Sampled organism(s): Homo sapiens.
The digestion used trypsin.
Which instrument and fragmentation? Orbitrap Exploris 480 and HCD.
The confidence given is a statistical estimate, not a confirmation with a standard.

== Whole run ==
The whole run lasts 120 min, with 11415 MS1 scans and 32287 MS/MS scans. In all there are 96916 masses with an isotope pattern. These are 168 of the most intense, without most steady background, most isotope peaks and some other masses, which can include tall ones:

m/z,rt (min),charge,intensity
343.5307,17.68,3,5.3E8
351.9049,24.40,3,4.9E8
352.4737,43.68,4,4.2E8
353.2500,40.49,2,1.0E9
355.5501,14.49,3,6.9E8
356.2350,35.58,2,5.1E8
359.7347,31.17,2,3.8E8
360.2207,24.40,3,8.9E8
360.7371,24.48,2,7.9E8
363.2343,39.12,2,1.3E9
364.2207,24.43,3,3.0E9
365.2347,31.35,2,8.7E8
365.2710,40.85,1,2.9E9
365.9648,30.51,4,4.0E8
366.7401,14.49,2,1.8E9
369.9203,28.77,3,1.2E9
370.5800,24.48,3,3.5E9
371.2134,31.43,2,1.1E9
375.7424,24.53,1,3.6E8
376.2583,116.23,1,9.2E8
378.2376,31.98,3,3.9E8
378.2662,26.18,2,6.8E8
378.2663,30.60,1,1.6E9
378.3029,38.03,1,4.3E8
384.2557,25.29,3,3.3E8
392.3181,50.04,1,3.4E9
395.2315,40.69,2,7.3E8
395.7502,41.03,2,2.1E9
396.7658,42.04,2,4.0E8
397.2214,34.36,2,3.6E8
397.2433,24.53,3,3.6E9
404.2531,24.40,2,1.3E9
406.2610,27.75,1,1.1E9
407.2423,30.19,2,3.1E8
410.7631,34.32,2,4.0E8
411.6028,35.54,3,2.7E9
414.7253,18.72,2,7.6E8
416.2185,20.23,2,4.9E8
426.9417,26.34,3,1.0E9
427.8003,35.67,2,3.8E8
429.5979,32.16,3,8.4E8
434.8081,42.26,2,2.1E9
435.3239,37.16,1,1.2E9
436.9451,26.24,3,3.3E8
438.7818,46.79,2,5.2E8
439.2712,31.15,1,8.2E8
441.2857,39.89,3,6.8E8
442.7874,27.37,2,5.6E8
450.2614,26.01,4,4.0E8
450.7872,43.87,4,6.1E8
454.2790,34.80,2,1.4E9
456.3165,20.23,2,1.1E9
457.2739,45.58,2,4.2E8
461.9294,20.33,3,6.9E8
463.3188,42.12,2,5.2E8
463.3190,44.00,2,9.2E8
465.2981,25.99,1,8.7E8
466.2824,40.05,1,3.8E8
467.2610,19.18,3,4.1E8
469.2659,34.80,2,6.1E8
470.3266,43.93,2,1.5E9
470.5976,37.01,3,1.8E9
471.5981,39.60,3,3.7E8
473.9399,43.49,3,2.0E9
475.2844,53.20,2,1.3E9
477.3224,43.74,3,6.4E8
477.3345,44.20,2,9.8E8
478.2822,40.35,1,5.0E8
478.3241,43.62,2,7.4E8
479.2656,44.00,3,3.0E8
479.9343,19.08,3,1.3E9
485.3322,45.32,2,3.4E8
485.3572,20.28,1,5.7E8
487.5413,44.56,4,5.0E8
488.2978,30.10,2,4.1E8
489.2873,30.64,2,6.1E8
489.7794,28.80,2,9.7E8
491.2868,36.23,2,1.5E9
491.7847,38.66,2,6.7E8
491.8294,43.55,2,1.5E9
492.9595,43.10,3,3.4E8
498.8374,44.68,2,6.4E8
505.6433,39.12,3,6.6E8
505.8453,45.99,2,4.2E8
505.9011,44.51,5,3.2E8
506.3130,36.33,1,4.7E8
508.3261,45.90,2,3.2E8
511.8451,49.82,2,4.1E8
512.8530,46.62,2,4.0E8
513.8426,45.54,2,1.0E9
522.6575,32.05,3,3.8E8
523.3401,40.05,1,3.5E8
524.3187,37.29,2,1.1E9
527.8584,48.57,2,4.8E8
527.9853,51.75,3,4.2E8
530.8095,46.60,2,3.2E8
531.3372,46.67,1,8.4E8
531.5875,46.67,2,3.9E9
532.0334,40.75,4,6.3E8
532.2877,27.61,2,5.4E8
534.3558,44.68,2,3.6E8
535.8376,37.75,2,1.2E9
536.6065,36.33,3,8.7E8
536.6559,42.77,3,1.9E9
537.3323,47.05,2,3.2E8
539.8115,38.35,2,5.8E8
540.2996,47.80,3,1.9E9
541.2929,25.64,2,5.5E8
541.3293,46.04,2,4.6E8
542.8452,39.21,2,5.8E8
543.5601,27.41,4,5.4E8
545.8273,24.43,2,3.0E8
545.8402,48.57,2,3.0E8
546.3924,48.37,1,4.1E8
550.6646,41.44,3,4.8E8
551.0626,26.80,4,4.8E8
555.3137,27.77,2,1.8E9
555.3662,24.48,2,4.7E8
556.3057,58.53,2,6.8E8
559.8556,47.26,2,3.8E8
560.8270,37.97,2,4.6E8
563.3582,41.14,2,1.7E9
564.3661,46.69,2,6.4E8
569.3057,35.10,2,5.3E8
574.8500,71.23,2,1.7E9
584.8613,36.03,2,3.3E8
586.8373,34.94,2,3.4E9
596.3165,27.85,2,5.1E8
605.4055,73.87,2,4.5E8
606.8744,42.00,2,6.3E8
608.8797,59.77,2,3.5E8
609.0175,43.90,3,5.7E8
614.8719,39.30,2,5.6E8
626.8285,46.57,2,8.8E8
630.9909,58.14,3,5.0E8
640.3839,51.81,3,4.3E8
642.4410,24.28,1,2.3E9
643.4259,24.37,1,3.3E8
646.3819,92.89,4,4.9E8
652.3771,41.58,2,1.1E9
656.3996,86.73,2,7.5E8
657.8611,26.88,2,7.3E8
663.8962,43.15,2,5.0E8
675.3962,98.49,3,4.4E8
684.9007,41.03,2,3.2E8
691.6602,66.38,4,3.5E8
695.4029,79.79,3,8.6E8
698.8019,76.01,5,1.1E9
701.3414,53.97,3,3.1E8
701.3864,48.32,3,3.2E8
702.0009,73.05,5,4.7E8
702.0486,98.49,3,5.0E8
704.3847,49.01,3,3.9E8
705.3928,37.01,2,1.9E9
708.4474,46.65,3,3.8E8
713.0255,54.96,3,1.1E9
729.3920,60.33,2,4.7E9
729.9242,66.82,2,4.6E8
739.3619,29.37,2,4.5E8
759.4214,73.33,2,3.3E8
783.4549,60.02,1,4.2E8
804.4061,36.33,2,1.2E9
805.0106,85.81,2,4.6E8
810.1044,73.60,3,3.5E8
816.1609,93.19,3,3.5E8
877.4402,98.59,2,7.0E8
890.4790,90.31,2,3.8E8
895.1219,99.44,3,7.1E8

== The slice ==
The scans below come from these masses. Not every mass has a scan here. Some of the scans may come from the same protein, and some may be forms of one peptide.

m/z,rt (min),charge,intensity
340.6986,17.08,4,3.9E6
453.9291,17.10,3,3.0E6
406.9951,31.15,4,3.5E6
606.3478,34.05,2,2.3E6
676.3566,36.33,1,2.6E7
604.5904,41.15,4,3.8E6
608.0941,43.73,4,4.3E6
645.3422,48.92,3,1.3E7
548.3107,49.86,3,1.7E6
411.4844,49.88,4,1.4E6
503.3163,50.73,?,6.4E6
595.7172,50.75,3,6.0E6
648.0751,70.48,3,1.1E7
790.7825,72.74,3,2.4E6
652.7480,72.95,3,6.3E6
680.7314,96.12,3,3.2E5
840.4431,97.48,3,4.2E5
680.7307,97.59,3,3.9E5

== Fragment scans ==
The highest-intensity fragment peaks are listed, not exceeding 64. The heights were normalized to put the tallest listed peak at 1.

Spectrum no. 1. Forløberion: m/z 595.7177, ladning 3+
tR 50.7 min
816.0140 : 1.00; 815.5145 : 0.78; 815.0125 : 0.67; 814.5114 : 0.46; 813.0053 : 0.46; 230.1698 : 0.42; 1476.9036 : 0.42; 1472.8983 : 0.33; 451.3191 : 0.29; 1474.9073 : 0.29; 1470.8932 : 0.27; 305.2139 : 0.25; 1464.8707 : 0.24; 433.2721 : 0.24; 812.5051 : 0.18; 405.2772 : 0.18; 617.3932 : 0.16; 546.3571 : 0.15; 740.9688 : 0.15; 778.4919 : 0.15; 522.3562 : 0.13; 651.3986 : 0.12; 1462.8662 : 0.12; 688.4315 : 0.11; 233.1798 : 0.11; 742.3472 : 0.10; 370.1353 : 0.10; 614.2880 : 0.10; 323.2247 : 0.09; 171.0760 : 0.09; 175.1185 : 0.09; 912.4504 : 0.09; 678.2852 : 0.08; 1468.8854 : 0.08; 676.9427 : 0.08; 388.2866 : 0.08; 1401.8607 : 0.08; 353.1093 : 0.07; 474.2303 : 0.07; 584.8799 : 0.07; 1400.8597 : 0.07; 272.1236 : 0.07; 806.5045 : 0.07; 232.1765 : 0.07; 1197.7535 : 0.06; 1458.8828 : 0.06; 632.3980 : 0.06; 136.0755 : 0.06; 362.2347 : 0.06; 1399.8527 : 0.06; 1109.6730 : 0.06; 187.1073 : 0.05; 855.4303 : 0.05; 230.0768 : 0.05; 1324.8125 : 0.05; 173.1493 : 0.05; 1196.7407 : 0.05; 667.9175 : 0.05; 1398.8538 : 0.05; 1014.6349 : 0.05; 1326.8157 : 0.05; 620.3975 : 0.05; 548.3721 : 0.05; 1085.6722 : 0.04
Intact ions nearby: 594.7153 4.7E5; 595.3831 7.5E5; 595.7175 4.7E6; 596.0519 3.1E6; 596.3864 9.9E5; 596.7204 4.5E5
Assigned peaks: 451.32 is y_1, 305.21 is whole tag, 433.27 is b_1, 405.28 is a_1, 617.39 is b_3, 546.36 is b_2, 522.36 is y_2, 688.43 is b_4, 676.94 is y_7(2+), 584.88 is y_5(2+), 632.40 is b_6(2+), 667.92 is b_7(2+), 620.40 is y_6(2+)
Shortlist:
#1 (+304.21)-QLAAK(+304.21)E(+14.02)AK(+304.21), 0.85

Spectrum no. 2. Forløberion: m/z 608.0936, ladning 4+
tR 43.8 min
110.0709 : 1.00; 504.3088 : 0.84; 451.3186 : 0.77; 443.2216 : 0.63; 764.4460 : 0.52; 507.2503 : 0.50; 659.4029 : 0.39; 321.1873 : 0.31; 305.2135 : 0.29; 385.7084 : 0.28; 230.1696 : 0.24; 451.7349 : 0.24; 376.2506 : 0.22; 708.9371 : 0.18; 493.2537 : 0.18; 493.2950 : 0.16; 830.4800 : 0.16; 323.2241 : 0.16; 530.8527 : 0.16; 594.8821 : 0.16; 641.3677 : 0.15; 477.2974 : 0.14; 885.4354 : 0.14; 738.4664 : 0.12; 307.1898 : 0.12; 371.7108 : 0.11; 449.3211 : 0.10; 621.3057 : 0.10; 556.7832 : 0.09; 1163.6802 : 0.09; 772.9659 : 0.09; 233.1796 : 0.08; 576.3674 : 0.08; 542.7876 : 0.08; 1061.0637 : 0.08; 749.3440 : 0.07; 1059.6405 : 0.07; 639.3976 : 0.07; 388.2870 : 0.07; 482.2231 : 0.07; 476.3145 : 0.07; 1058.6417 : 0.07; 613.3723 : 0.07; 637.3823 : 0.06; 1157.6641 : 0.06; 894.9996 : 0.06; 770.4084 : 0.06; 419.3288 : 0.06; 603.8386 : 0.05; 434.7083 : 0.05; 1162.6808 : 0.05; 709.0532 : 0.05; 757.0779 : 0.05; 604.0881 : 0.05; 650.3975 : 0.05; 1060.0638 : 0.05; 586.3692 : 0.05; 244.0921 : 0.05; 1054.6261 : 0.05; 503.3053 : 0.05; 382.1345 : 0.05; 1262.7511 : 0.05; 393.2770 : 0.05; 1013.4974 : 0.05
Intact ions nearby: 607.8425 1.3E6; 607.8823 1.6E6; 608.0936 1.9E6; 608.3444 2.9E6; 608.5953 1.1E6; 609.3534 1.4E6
Assigned peaks: -
Shortlist: unidentified

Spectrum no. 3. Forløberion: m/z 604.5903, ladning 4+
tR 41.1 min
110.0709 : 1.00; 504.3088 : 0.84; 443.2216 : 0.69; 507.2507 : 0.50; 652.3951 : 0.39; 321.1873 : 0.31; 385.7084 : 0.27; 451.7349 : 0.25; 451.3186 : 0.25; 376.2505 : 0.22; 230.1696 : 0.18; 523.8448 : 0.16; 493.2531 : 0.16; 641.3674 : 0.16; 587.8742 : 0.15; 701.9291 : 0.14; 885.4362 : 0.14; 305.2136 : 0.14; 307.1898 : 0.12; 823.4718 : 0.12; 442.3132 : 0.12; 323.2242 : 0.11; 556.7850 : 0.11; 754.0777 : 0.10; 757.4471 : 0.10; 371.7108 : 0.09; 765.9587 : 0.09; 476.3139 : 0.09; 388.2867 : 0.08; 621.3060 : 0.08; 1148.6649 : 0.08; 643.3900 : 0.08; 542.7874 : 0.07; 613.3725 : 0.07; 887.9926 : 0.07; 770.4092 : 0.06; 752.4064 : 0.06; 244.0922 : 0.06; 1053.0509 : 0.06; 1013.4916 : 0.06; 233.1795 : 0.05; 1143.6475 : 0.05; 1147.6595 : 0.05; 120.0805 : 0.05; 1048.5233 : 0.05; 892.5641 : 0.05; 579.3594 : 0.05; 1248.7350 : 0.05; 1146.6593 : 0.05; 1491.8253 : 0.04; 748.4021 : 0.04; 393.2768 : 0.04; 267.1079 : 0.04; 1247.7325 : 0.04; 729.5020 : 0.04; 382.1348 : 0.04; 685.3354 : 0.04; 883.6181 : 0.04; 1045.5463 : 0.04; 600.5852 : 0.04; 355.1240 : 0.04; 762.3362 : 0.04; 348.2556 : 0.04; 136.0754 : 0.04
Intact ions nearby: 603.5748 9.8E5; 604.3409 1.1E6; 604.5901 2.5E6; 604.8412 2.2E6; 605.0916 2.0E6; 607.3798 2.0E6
Assigned peaks: 110.07 is immonium H, 504.31 is b_2, 443.22 is b_5(2+), 507.25 is b_6(2+), 652.40 is y_5(2+), 321.19 is b_3(2+), 385.71 is b_4(2+), 451.32 is y_1, 376.25 is b_1, 523.84 is y_3(2+), 641.37 is b_3, 587.87 is y_4(2+), 701.93 is y_6(2+), 885.44 is b_5, 305.21 is whole tag, 823.47 is y_8(2+), 442.31 is y_2(2+), 556.79 is b_7(2+), 757.45 is y_7-NH3(2+), 765.96 is y_7(2+), 476.31 is a_2, 621.31 is b_8(2+), 643.39 is y_5-H2O(2+), 613.37 is a_3, 887.99 is y_9(2+), 770.41 is b_4, 752.41 is b_4-H2O, 244.09 is int DQ, 1013.49 is b_6, 579.36 is y_4-NH3(2+), 267.11 is int HE, 382.13 is int HED, 685.34 is b_9(2+), 883.62 is y_2, 348.26 is a_1, 136.08 is immonium Y
Shortlist:
#1 (+304.21)-AQHEDQVEQYK(+304.21)K(+304.21), 0.99

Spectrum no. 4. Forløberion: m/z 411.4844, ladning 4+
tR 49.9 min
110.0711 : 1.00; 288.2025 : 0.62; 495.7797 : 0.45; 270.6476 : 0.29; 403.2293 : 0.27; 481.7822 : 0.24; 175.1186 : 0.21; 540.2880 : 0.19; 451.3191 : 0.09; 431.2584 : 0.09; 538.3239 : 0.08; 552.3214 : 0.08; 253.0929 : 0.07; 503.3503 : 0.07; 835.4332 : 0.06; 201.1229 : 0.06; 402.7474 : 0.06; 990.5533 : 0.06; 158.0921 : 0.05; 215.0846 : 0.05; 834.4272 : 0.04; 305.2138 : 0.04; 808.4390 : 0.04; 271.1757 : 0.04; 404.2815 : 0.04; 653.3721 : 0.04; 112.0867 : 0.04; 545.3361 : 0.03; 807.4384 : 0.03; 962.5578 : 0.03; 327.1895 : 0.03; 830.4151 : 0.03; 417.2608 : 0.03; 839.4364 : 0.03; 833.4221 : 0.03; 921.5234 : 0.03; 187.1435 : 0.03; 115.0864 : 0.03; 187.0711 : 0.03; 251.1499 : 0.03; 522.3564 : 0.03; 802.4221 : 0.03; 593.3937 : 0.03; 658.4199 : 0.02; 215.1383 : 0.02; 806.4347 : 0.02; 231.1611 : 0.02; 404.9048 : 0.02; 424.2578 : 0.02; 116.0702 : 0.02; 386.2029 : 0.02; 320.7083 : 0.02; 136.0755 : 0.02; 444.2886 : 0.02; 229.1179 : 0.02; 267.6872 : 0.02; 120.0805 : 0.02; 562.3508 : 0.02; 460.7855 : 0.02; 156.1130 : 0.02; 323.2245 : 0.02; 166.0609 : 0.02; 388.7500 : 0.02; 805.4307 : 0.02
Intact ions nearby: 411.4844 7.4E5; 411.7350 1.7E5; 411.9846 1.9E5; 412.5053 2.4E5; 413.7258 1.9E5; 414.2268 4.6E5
Assigned peaks: 110.07 is immonium H, 288.20 is y_2, 495.78 is b_6(2+), 270.65 is y_4(2+), 403.23 is y_3, 175.12 is y_1, 540.29 is y_4, 431.26 is b_5(2+), 552.32 is b_7(2+), 253.09 is int HD, 201.12 is int DL-CO, 402.75 is b_4(2+), 990.55 is b_6, 158.09 is y_1-NH3, 305.21 is whole tag, 271.18 is y_2-NH3, 653.37 is y_5, 112.09 is immonium R-NH3, 545.34 is b_2-NH3, 962.56 is a_6, 327.19 is y_5(2+), 839.44 is y_7, 187.14 is int TL-CO, 187.07 is int EG, 251.15 is int LH, 658.42 is b_3-NH3, 215.14 is int TL, 231.16 is b_1(2+), 386.20 is y_3-NH3, 229.12 is int DL
Shortlist:
#1 (+304.21)-RTLEGELHDLR, 0.99

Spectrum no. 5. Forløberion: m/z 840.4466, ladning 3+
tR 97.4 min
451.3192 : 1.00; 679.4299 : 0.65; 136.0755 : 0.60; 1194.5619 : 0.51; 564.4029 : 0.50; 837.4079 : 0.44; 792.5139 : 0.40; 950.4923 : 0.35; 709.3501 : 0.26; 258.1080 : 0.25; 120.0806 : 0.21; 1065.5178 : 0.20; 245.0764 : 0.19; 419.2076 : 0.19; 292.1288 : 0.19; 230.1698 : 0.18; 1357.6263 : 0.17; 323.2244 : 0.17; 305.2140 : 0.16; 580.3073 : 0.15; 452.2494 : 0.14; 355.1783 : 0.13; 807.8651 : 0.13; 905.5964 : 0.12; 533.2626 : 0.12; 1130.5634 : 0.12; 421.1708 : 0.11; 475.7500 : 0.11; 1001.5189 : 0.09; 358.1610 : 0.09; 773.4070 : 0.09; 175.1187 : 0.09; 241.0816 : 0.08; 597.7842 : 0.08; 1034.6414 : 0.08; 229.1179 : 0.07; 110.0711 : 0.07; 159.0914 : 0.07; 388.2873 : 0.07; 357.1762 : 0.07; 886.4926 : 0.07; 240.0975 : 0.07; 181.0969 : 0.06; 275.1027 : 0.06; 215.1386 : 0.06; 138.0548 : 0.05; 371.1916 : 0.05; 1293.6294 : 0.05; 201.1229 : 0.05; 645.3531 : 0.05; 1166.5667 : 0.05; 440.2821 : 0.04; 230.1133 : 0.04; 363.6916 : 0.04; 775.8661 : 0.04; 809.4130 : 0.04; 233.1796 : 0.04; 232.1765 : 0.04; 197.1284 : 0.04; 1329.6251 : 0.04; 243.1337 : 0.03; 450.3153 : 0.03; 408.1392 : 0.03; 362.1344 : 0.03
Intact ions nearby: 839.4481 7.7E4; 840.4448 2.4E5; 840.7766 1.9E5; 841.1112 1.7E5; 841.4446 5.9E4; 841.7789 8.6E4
Assigned peaks: 451.32 is y_1, 679.43 is y_3, 136.08 is immonium Y, 1194.56 is b_7, 564.40 is y_2, 837.41 is b_4, 792.51 is y_4, 950.49 is b_5, 709.35 is b_3, 258.11 is int QQ(+0.98), 1065.52 is b_6, 245.08 is int DE, 292.13 is int YQ, 1357.63 is b_8, 305.21 is whole tag, 580.31 is b_2, 452.25 is b_1, 905.60 is y_5, 1130.56 is b_7-CH4SO, 421.17 is int EYQ, 1001.52 is b_6-CH4SO, 358.16 is int LDE, 773.41 is b_4-CH4SO, 1034.64 is y_6, 229.12 is int LD, 357.18 is int QLD, 886.49 is b_5-CH4SO, 215.14 is int EL-CO, 371.19 is int Q(+0.98)QL, 1293.63 is b_8-CH4SO, 201.12 is int LD-CO, 645.35 is b_3-CH4SO, 1166.57 is a_7, 230.11 is int QQ(+0.98)-CO, 809.41 is a_4, 1329.63 is a_8, 243.13 is int EL, 408.14 is int DEY
Shortlist:
#1 (+304.21)-M(+15.99)QQ(+0.98)QLDEYQELLDIK(+304.21), 0.95

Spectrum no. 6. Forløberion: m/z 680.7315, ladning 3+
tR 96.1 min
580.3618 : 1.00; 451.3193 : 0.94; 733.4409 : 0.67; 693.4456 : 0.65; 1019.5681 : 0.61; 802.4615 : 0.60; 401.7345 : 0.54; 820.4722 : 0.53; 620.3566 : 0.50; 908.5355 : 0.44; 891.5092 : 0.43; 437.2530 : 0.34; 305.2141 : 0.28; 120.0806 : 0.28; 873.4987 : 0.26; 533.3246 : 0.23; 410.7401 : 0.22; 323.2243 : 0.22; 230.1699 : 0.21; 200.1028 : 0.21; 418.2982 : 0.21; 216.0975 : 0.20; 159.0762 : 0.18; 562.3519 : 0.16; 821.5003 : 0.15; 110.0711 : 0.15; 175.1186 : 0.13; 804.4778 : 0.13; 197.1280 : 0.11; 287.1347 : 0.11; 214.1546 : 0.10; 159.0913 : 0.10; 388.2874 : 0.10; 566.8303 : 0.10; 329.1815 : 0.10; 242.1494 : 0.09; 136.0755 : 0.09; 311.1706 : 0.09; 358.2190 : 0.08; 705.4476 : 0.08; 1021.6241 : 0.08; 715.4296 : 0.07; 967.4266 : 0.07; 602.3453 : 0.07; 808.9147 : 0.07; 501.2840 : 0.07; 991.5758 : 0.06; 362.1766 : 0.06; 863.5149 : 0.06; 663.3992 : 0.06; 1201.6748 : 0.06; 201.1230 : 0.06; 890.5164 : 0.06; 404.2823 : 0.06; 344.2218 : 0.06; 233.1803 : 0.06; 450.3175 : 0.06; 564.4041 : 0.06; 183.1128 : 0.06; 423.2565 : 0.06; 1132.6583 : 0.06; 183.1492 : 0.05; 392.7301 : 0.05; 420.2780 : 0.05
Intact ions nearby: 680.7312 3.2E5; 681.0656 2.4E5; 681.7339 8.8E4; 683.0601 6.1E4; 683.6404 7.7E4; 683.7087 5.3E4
Assigned peaks: 580.36 is y_2, 451.32 is y_1, 733.44 is b_4, 693.45 is y_3, 1019.57 is b_7, 802.46 is b_5-H2O, 820.47 is b_5, 620.36 is b_3, 908.54 is y_5, 891.51 is b_6, 305.21 is whole tag, 873.50 is b_6-H2O, 533.32 is b_2, 200.10 is int AQ, 418.30 is b_1, 216.10 is int SQ, 159.08 is int SA, 562.35 is y_2-H2O, 821.50 is y_4, 804.48 is y_4-NH3, 287.13 is int SAQ, 214.15 is int QL-CO, 566.83 is y_7-NH3(2+), 329.18 is int QLS, 242.15 is int QL, 311.17 is int QLS-H2O, 705.45 is a_4, 1021.62 is y_6, 715.43 is b_4-H2O, 602.35 is b_3-H2O, 991.58 is a_7, 863.51 is a_6, 1201.67 is b_9-H2O, 201.12 is int SL, 183.11 is int SL-H2O, 1132.66 is b_8
Shortlist:
#1 (+304.21)-IDSLSAQLSQLQ(+0.98)K(+304.21), 0.99

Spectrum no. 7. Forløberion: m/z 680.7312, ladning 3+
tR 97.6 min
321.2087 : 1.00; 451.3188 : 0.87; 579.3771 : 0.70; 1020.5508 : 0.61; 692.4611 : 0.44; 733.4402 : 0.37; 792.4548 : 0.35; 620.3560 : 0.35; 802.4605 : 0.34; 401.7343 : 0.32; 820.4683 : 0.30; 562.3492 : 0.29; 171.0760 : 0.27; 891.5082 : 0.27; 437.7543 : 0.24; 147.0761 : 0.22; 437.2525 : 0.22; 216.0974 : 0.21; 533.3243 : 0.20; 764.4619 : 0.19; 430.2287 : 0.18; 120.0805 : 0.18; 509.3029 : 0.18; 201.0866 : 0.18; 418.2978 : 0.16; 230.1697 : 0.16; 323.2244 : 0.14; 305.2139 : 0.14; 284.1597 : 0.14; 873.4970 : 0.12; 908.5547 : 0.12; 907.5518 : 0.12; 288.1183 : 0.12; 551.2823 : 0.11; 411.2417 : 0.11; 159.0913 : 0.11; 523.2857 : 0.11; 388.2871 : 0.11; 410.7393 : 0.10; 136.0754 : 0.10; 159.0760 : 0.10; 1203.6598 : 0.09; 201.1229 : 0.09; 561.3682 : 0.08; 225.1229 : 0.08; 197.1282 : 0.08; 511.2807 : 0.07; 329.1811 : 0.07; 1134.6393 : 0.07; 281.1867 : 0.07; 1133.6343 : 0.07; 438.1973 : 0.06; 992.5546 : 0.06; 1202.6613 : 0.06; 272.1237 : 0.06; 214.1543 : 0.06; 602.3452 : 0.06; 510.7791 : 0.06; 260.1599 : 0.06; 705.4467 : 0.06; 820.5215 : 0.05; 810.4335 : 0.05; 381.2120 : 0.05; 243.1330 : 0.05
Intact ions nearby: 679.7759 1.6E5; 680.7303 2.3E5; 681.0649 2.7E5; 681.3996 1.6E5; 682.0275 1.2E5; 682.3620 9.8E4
Same precursor as scan 6. A modification may sit on another residue here, which would move the fragments between the two sites. The peaks in common include that scan's b_1, b_2, b_3, b_4, b_5, b_6 and y_1.
Assigned peaks: 451.32 is y_1, 579.38 is y_2, 1020.55 is b_7, 692.46 is y_3, 733.44 is b_4, 620.36 is b_3, 802.46 is b_5-H2O, 820.47 is b_5, 562.35 is y_2-NH3, 891.51 is b_6, 216.10 is int SQ, 533.32 is b_2, 201.09 is int AQ(+0.98), 418.30 is b_1, 305.21 is whole tag, 873.50 is b_6-H2O, 908.55 is y_5 iso1, 907.55 is y_5, 288.12 is int SAQ(+0.98), 159.08 is int SA, 1203.66 is b_9-H2O iso1, 201.12 is int SL, 561.37 is y_2-H2O, 329.18 is int LSQ, 1134.64 is b_8 iso1, 1133.63 is b_8, 992.55 is a_7, 1202.66 is b_9-H2O, 602.35 is b_3-H2O, 705.45 is a_4, 820.52 is y_4, 243.13 is int Q(+0.98)L
Shortlist:
#1 (+304.21)-IDSLSAQ(+0.98)LSQLQK(+304.21), 0.99

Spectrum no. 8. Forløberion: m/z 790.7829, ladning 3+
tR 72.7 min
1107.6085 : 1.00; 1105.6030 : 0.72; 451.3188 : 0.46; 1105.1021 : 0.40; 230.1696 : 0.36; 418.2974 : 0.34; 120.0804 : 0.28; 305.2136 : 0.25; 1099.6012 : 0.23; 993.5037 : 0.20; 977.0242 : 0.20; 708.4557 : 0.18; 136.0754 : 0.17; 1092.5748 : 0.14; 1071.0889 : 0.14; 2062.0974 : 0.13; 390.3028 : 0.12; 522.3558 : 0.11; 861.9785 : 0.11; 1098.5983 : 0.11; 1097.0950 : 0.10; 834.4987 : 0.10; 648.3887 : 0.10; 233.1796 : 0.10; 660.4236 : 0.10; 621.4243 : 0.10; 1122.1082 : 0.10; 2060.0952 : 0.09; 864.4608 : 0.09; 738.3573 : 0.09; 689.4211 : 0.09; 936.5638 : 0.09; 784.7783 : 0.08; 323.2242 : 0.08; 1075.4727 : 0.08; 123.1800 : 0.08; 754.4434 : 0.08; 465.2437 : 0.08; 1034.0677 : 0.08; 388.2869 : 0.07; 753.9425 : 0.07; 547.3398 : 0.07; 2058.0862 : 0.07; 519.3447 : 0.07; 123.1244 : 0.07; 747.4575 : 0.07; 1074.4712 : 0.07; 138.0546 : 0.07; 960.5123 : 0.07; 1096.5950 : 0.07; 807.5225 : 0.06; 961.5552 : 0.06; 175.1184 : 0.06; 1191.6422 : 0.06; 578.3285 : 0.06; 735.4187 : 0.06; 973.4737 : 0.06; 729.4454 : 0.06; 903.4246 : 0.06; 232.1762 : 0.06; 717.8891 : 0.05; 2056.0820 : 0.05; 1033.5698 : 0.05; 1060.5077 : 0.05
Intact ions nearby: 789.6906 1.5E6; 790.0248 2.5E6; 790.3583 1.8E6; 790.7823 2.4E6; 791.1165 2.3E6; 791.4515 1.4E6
Assigned peaks: 451.32 is y_1, 418.30 is b_1, 305.21 is whole tag, 993.50 is b_6, 977.02 is y_15(2+), 708.46 is y_4, 1092.57 is b_7, 390.30 is a_1, 861.98 is y_13(2+), 648.39 is b_3, 621.42 is y_3, 864.46 is b_5, 689.42 is y_10(2+), 936.56 is y_6, 784.78 is precursor-H2O(3+), 754.44 is y_11(2+) iso1, 753.94 is y_11(2+), 519.34 is b_2, 960.51 is b_15(2+), 807.52 is y_5, 1191.64 is b_8, 735.42 is b_4, 717.89 is b_10(2+)
Shortlist:
#1 (+304.21)-ITESEEVVSREVSGIK(+304.21), 0.99

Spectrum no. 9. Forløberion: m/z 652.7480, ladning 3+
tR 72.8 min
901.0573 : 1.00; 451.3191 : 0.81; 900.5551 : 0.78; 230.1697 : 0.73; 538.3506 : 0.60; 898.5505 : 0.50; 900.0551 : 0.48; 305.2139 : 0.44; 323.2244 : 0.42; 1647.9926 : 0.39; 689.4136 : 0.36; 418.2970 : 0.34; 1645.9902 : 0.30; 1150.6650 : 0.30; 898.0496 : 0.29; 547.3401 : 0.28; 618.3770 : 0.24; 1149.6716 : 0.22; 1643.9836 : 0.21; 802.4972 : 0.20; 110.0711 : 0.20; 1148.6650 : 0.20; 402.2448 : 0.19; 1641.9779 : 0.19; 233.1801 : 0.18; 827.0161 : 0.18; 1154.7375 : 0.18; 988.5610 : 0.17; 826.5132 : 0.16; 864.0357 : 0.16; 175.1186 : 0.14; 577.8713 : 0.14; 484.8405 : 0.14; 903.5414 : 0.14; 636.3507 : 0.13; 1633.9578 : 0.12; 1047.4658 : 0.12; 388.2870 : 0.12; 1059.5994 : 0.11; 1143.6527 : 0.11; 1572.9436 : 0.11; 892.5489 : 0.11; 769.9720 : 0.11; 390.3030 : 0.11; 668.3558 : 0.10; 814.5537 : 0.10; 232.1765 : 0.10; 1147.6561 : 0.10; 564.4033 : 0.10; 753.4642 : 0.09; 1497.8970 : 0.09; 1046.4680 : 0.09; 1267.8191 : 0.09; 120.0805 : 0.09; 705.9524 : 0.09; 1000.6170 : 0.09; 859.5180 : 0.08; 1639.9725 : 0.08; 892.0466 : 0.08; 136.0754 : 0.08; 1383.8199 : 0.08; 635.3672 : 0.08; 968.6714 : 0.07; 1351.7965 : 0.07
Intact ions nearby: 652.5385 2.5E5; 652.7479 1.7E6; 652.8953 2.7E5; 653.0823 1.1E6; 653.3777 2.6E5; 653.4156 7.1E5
Assigned peaks: -
Shortlist: not identified

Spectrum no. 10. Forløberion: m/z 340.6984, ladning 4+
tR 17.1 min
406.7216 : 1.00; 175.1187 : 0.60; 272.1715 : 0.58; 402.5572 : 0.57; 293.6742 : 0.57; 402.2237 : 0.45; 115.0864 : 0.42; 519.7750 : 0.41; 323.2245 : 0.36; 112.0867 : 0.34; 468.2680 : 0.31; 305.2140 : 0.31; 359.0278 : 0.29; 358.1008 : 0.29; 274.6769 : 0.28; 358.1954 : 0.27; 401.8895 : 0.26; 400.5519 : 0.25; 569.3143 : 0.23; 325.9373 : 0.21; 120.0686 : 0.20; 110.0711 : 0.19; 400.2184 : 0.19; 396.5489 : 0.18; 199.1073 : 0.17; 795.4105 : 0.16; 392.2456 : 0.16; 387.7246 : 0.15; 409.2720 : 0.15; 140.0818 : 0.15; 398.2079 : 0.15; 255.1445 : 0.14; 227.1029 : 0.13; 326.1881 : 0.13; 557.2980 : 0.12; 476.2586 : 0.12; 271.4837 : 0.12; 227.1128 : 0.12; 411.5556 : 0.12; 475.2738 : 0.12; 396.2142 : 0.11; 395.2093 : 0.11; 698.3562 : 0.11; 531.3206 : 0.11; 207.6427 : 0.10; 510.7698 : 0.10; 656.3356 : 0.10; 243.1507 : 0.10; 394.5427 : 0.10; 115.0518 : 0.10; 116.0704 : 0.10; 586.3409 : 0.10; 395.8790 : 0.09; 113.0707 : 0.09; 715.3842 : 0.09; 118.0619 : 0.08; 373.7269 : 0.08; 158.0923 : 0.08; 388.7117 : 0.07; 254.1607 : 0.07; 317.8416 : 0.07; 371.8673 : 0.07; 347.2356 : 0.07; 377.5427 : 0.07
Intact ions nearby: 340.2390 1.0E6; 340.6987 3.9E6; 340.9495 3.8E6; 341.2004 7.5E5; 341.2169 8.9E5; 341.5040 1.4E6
Assigned peaks: 406.72 is y_7(2+), 175.12 is y_1, 272.17 is y_2, 293.67 is y_5(2+), 112.09 is immonium R-NH3, 468.27 is y_4-NH3, 305.21 is whole tag, 274.68 is b_2(2+), 358.20 is y_6(2+), 569.31 is y_5-NH3, 199.11 is int PE-CO, 795.41 is y_7-NH3, 392.25 is b_1, 387.72 is b_4(2+), 398.21 is y_7-NH3(2+), 255.14 is y_2-NH3, 227.10 is int PE, 476.26 is y_8-NH3(2+), 271.48 is y_7(3+), 698.36 is y_6-NH3, 531.32 is b_2-NH3, 243.15 is y_4(2+), 586.34 is y_5, 715.38 is y_6, 158.09 is y_1-NH3, 254.16 is y_2-H2O
Shortlist:
#1 (+304.21)-SRPETGRPR, 0.99

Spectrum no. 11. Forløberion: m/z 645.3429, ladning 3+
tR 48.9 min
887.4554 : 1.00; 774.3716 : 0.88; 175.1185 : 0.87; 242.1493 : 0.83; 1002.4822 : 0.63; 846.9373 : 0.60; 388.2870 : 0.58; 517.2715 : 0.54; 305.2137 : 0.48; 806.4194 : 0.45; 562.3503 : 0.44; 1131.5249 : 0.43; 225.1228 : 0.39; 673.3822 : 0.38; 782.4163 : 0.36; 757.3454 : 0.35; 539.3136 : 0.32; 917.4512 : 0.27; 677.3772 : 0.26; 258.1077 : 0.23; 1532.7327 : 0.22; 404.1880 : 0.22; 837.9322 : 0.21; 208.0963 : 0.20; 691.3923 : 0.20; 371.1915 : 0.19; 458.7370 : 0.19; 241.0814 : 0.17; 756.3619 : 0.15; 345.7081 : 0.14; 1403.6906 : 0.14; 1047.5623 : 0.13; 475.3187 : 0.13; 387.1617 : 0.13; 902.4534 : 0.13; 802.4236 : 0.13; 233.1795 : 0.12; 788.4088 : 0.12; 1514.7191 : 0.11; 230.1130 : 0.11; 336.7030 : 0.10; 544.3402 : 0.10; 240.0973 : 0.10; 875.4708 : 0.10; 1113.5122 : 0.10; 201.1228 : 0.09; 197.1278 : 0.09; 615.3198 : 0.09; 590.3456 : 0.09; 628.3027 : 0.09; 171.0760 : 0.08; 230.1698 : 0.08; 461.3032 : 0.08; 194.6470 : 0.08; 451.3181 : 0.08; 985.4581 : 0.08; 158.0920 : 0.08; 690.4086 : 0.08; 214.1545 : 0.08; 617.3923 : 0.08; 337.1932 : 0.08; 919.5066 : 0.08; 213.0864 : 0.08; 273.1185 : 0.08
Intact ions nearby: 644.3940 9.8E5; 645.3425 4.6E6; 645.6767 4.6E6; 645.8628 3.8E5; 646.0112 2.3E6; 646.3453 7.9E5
Assigned peaks: 887.46 is y_7, 774.37 is y_6, 175.12 is y_1, 242.15 is b_2, 1002.48 is y_8, 846.94 is y_11(2+), 517.27 is y_4, 305.21 is whole tag, 806.42 is int EK(+304.21)ED, 562.35 is int EK(+304.21), 1131.52 is y_9, 225.12 is b_2-NH3, 673.38 is int EK(+304.21)E-H2O, 782.42 is y_10(2+), 757.35 is y_6-NH3, 677.38 is int K(+304.21)ED, 258.11 is int QE, 404.19 is y_3, 837.93 is y_11-H2O(2+), 691.39 is int EK(+304.21)E, 371.19 is b_3, 756.36 is y_6-H2O, 1047.56 is b_6, 387.16 is y_3-NH3, 902.45 is y_12-NH3(2+), 230.11 is int QE-CO, 544.34 is int EK(+304.21)-H2O, 240.10 is int QE-H2O, 1113.51 is y_9-H2O, 628.30 is y_5-H2O, 985.46 is y_8-NH3, 158.09 is y_1-NH3, 690.41 is int QEK(+304.21), 214.15 is a_2, 273.12 is y_2-NH3
Shortlist:
#1 LQEK(+304.21)EDLQELNDR, 0.99

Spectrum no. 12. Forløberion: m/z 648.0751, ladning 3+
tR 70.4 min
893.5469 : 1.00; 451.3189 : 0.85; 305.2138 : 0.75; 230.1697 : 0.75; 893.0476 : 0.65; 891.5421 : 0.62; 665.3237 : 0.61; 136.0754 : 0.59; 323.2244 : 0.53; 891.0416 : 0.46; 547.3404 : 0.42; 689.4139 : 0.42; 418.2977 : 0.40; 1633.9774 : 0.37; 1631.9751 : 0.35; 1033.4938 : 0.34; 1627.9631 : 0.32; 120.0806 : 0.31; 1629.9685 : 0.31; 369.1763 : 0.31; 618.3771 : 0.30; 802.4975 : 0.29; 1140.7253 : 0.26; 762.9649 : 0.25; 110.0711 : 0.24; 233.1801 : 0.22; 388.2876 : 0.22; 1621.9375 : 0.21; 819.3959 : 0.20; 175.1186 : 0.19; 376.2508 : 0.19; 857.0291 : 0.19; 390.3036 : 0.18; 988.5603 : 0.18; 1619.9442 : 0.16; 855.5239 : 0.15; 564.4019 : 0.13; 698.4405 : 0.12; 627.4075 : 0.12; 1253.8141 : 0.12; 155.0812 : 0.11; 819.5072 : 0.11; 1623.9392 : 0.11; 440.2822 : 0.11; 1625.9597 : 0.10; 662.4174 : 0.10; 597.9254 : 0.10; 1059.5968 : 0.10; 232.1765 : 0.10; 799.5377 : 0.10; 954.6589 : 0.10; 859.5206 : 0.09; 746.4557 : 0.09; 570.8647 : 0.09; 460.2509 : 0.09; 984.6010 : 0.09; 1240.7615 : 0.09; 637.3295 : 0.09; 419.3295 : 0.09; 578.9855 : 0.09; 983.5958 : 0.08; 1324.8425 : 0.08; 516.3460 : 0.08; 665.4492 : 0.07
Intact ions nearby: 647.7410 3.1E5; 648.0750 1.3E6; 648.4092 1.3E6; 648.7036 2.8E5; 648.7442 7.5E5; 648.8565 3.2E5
Assigned peaks: 451.32 is y_1, 305.21 is whole tag, 547.34 is b_2, 689.41 is b_4, 418.30 is b_1, 618.38 is b_3, 802.50 is b_5, 1140.73 is y_5, 762.96 is y_9(2+), 390.30 is a_1, 988.56 is b_7, 698.44 is y_8(2+), 627.41 is y_6(2+), 1253.81 is y_6, 1059.60 is b_8, 954.66 is y_3, 859.52 is b_6, 746.46 is b_9(2+), 570.86 is y_5(2+), 1324.84 is y_7
Shortlist:
#1 (+304.21)-LEAALGEAK(+304.21)K(+304.21), 0.99

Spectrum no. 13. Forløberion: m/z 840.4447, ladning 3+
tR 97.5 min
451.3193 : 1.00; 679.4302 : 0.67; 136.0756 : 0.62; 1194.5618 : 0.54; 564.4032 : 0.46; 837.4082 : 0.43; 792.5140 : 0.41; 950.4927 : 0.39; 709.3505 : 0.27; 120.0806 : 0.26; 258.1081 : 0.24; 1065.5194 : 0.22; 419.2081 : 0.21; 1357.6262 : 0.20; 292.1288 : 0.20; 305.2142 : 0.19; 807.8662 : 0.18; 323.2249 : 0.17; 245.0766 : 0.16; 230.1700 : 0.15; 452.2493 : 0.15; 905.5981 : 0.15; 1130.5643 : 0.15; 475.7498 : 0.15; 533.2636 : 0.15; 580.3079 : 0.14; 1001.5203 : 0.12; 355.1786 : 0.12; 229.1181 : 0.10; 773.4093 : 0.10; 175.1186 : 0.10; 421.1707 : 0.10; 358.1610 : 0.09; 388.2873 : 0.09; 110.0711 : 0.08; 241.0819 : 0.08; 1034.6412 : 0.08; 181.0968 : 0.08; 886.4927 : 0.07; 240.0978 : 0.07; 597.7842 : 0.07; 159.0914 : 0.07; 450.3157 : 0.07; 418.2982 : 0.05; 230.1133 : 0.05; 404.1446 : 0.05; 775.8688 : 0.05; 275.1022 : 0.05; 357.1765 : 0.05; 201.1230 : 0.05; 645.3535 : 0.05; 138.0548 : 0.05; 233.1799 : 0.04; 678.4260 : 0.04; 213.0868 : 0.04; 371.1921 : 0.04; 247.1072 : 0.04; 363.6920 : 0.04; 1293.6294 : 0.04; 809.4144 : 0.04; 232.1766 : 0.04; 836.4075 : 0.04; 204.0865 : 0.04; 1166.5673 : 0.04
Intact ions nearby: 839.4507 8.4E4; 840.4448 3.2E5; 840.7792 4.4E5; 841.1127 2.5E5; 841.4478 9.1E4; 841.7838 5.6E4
Same precursor as scan 5 and at about the same time. The peaks in common include scan 5's b_7, b_8, y_1, y_2, y_3, y_4, y_5 and y_6.
Assigned peaks: 451.32 is y_1, 679.43 is y_3, 136.08 is immonium Y, 1194.56 is b_7, 564.40 is y_2, 837.41 is b_4, 792.51 is y_4, 950.49 is b_5, 709.35 is b_3, 258.11 is int QQ(+0.98), 1065.52 is b_6, 1357.63 is b_8, 292.13 is int YQ, 305.21 is whole tag, 245.08 is int DE, 452.25 is b_1, 905.60 is y_5, 1130.56 is b_7-CH4SO, 580.31 is b_2, 1001.52 is b_6-CH4SO, 229.12 is int LD, 773.41 is b_4-CH4SO, 421.17 is int EYQ, 358.16 is int LDE, 1034.64 is y_6, 886.49 is b_5-CH4SO, 230.11 is int QQ(+0.98)-CO, 357.18 is int QLD, 201.12 is int LD-CO, 645.35 is b_3-CH4SO, 371.19 is int Q(+0.98)QL, 1293.63 is b_8-CH4SO, 809.41 is a_4, 1166.57 is a_7
Shortlist:
#1 (+304.21)-M(+15.99)QQ(+0.98)QLDEYQELLDIK(+304.21), 0.95

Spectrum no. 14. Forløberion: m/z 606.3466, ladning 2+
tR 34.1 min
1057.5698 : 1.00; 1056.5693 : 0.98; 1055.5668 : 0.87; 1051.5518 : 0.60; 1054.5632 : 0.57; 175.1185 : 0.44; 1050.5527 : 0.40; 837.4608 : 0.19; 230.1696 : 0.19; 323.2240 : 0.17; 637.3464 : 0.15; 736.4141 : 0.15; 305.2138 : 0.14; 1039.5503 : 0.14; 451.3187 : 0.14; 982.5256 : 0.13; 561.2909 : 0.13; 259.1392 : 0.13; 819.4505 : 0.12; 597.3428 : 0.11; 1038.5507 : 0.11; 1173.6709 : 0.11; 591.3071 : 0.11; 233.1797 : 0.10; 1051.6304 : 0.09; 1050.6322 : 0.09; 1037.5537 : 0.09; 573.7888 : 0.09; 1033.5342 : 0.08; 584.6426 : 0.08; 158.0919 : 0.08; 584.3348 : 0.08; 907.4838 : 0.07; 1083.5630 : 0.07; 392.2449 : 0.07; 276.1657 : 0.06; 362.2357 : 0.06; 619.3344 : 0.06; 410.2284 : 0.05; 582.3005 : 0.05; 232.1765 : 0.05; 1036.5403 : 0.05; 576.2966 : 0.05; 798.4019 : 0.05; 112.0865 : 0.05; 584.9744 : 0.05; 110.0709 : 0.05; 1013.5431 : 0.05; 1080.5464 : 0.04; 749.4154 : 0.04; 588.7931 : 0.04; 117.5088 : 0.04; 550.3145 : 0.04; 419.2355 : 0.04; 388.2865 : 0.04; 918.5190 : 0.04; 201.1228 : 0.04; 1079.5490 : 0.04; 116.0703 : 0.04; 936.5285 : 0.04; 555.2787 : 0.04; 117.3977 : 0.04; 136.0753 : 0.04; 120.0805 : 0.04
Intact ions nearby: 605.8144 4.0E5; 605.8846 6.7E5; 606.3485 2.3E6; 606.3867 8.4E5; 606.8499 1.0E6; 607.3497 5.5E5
Assigned peaks: 175.12 is y_1, 837.46 is b_6, 637.35 is b_4, 736.41 is b_5, 305.21 is whole tag, 259.14 is y_2-NH3, 819.45 is b_6-H2O, 597.34 is precursor-H2O(2+), 158.09 is y_1-NH3, 392.24 is b_1, 276.17 is y_2, 619.33 is b_4-H2O, 112.09 is immonium R-NH3, 749.42 is y_7, 550.31 is b_3, 918.52 is b_7-H2O, 936.53 is b_7
Shortlist:
#1 (+304.21)-SASSVTVTR, 0.99

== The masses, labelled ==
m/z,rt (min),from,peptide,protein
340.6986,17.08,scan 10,(+304.21)-SRPETGRPR,RPS10 (or a close relative)
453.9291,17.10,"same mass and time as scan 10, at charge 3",(+304.21)-SRPETGRPR,RPS10 (or a close relative)
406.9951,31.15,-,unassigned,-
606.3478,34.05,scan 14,(+304.21)-SASSVTVTR,LMNA
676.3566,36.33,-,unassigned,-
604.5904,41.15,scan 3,(+304.21)-AQHEDQVEQYK(+304.21)K(+304.21),LMNA
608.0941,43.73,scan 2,unassigned,-
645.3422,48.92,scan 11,LQEK(+304.21)EDLQELNDR,LMNA
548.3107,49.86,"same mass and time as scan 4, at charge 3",(+304.21)-RTLEGELHDLR,LMNA
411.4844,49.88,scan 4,(+304.21)-RTLEGELHDLR,LMNA
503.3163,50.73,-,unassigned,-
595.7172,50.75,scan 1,(+304.21)-QLAAK(+304.21)E(+14.02)AK(+304.21),LMNA
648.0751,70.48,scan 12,(+304.21)-LEAALGEAK(+304.21)K(+304.21),LMNA
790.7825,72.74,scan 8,(+304.21)-ITESEEVVSREVSGIK(+304.21),LMNA
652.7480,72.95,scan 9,unassigned,-
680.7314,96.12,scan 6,(+304.21)-IDSLSAQLSQLQ(+0.98)K(+304.21),LMNA
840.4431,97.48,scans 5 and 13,(+304.21)-M(+15.99)QQ(+0.98)QLDEYQELLDIK(+304.21),LMNA
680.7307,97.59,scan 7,(+304.21)-IDSLSAQ(+0.98)LSQLQK(+304.21),LMNA

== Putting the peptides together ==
- Scans 1, 3, 4, 5, 6, 7, 8, 11, 12, 13 and 14: 9 peptides of Prelamin-A/C (LMNA, P02545). These scans cover residues 29-41, 63-78, 156-166, 172-181, 250-261, 299-319, 352-366 and 616-624 of its 664 residues.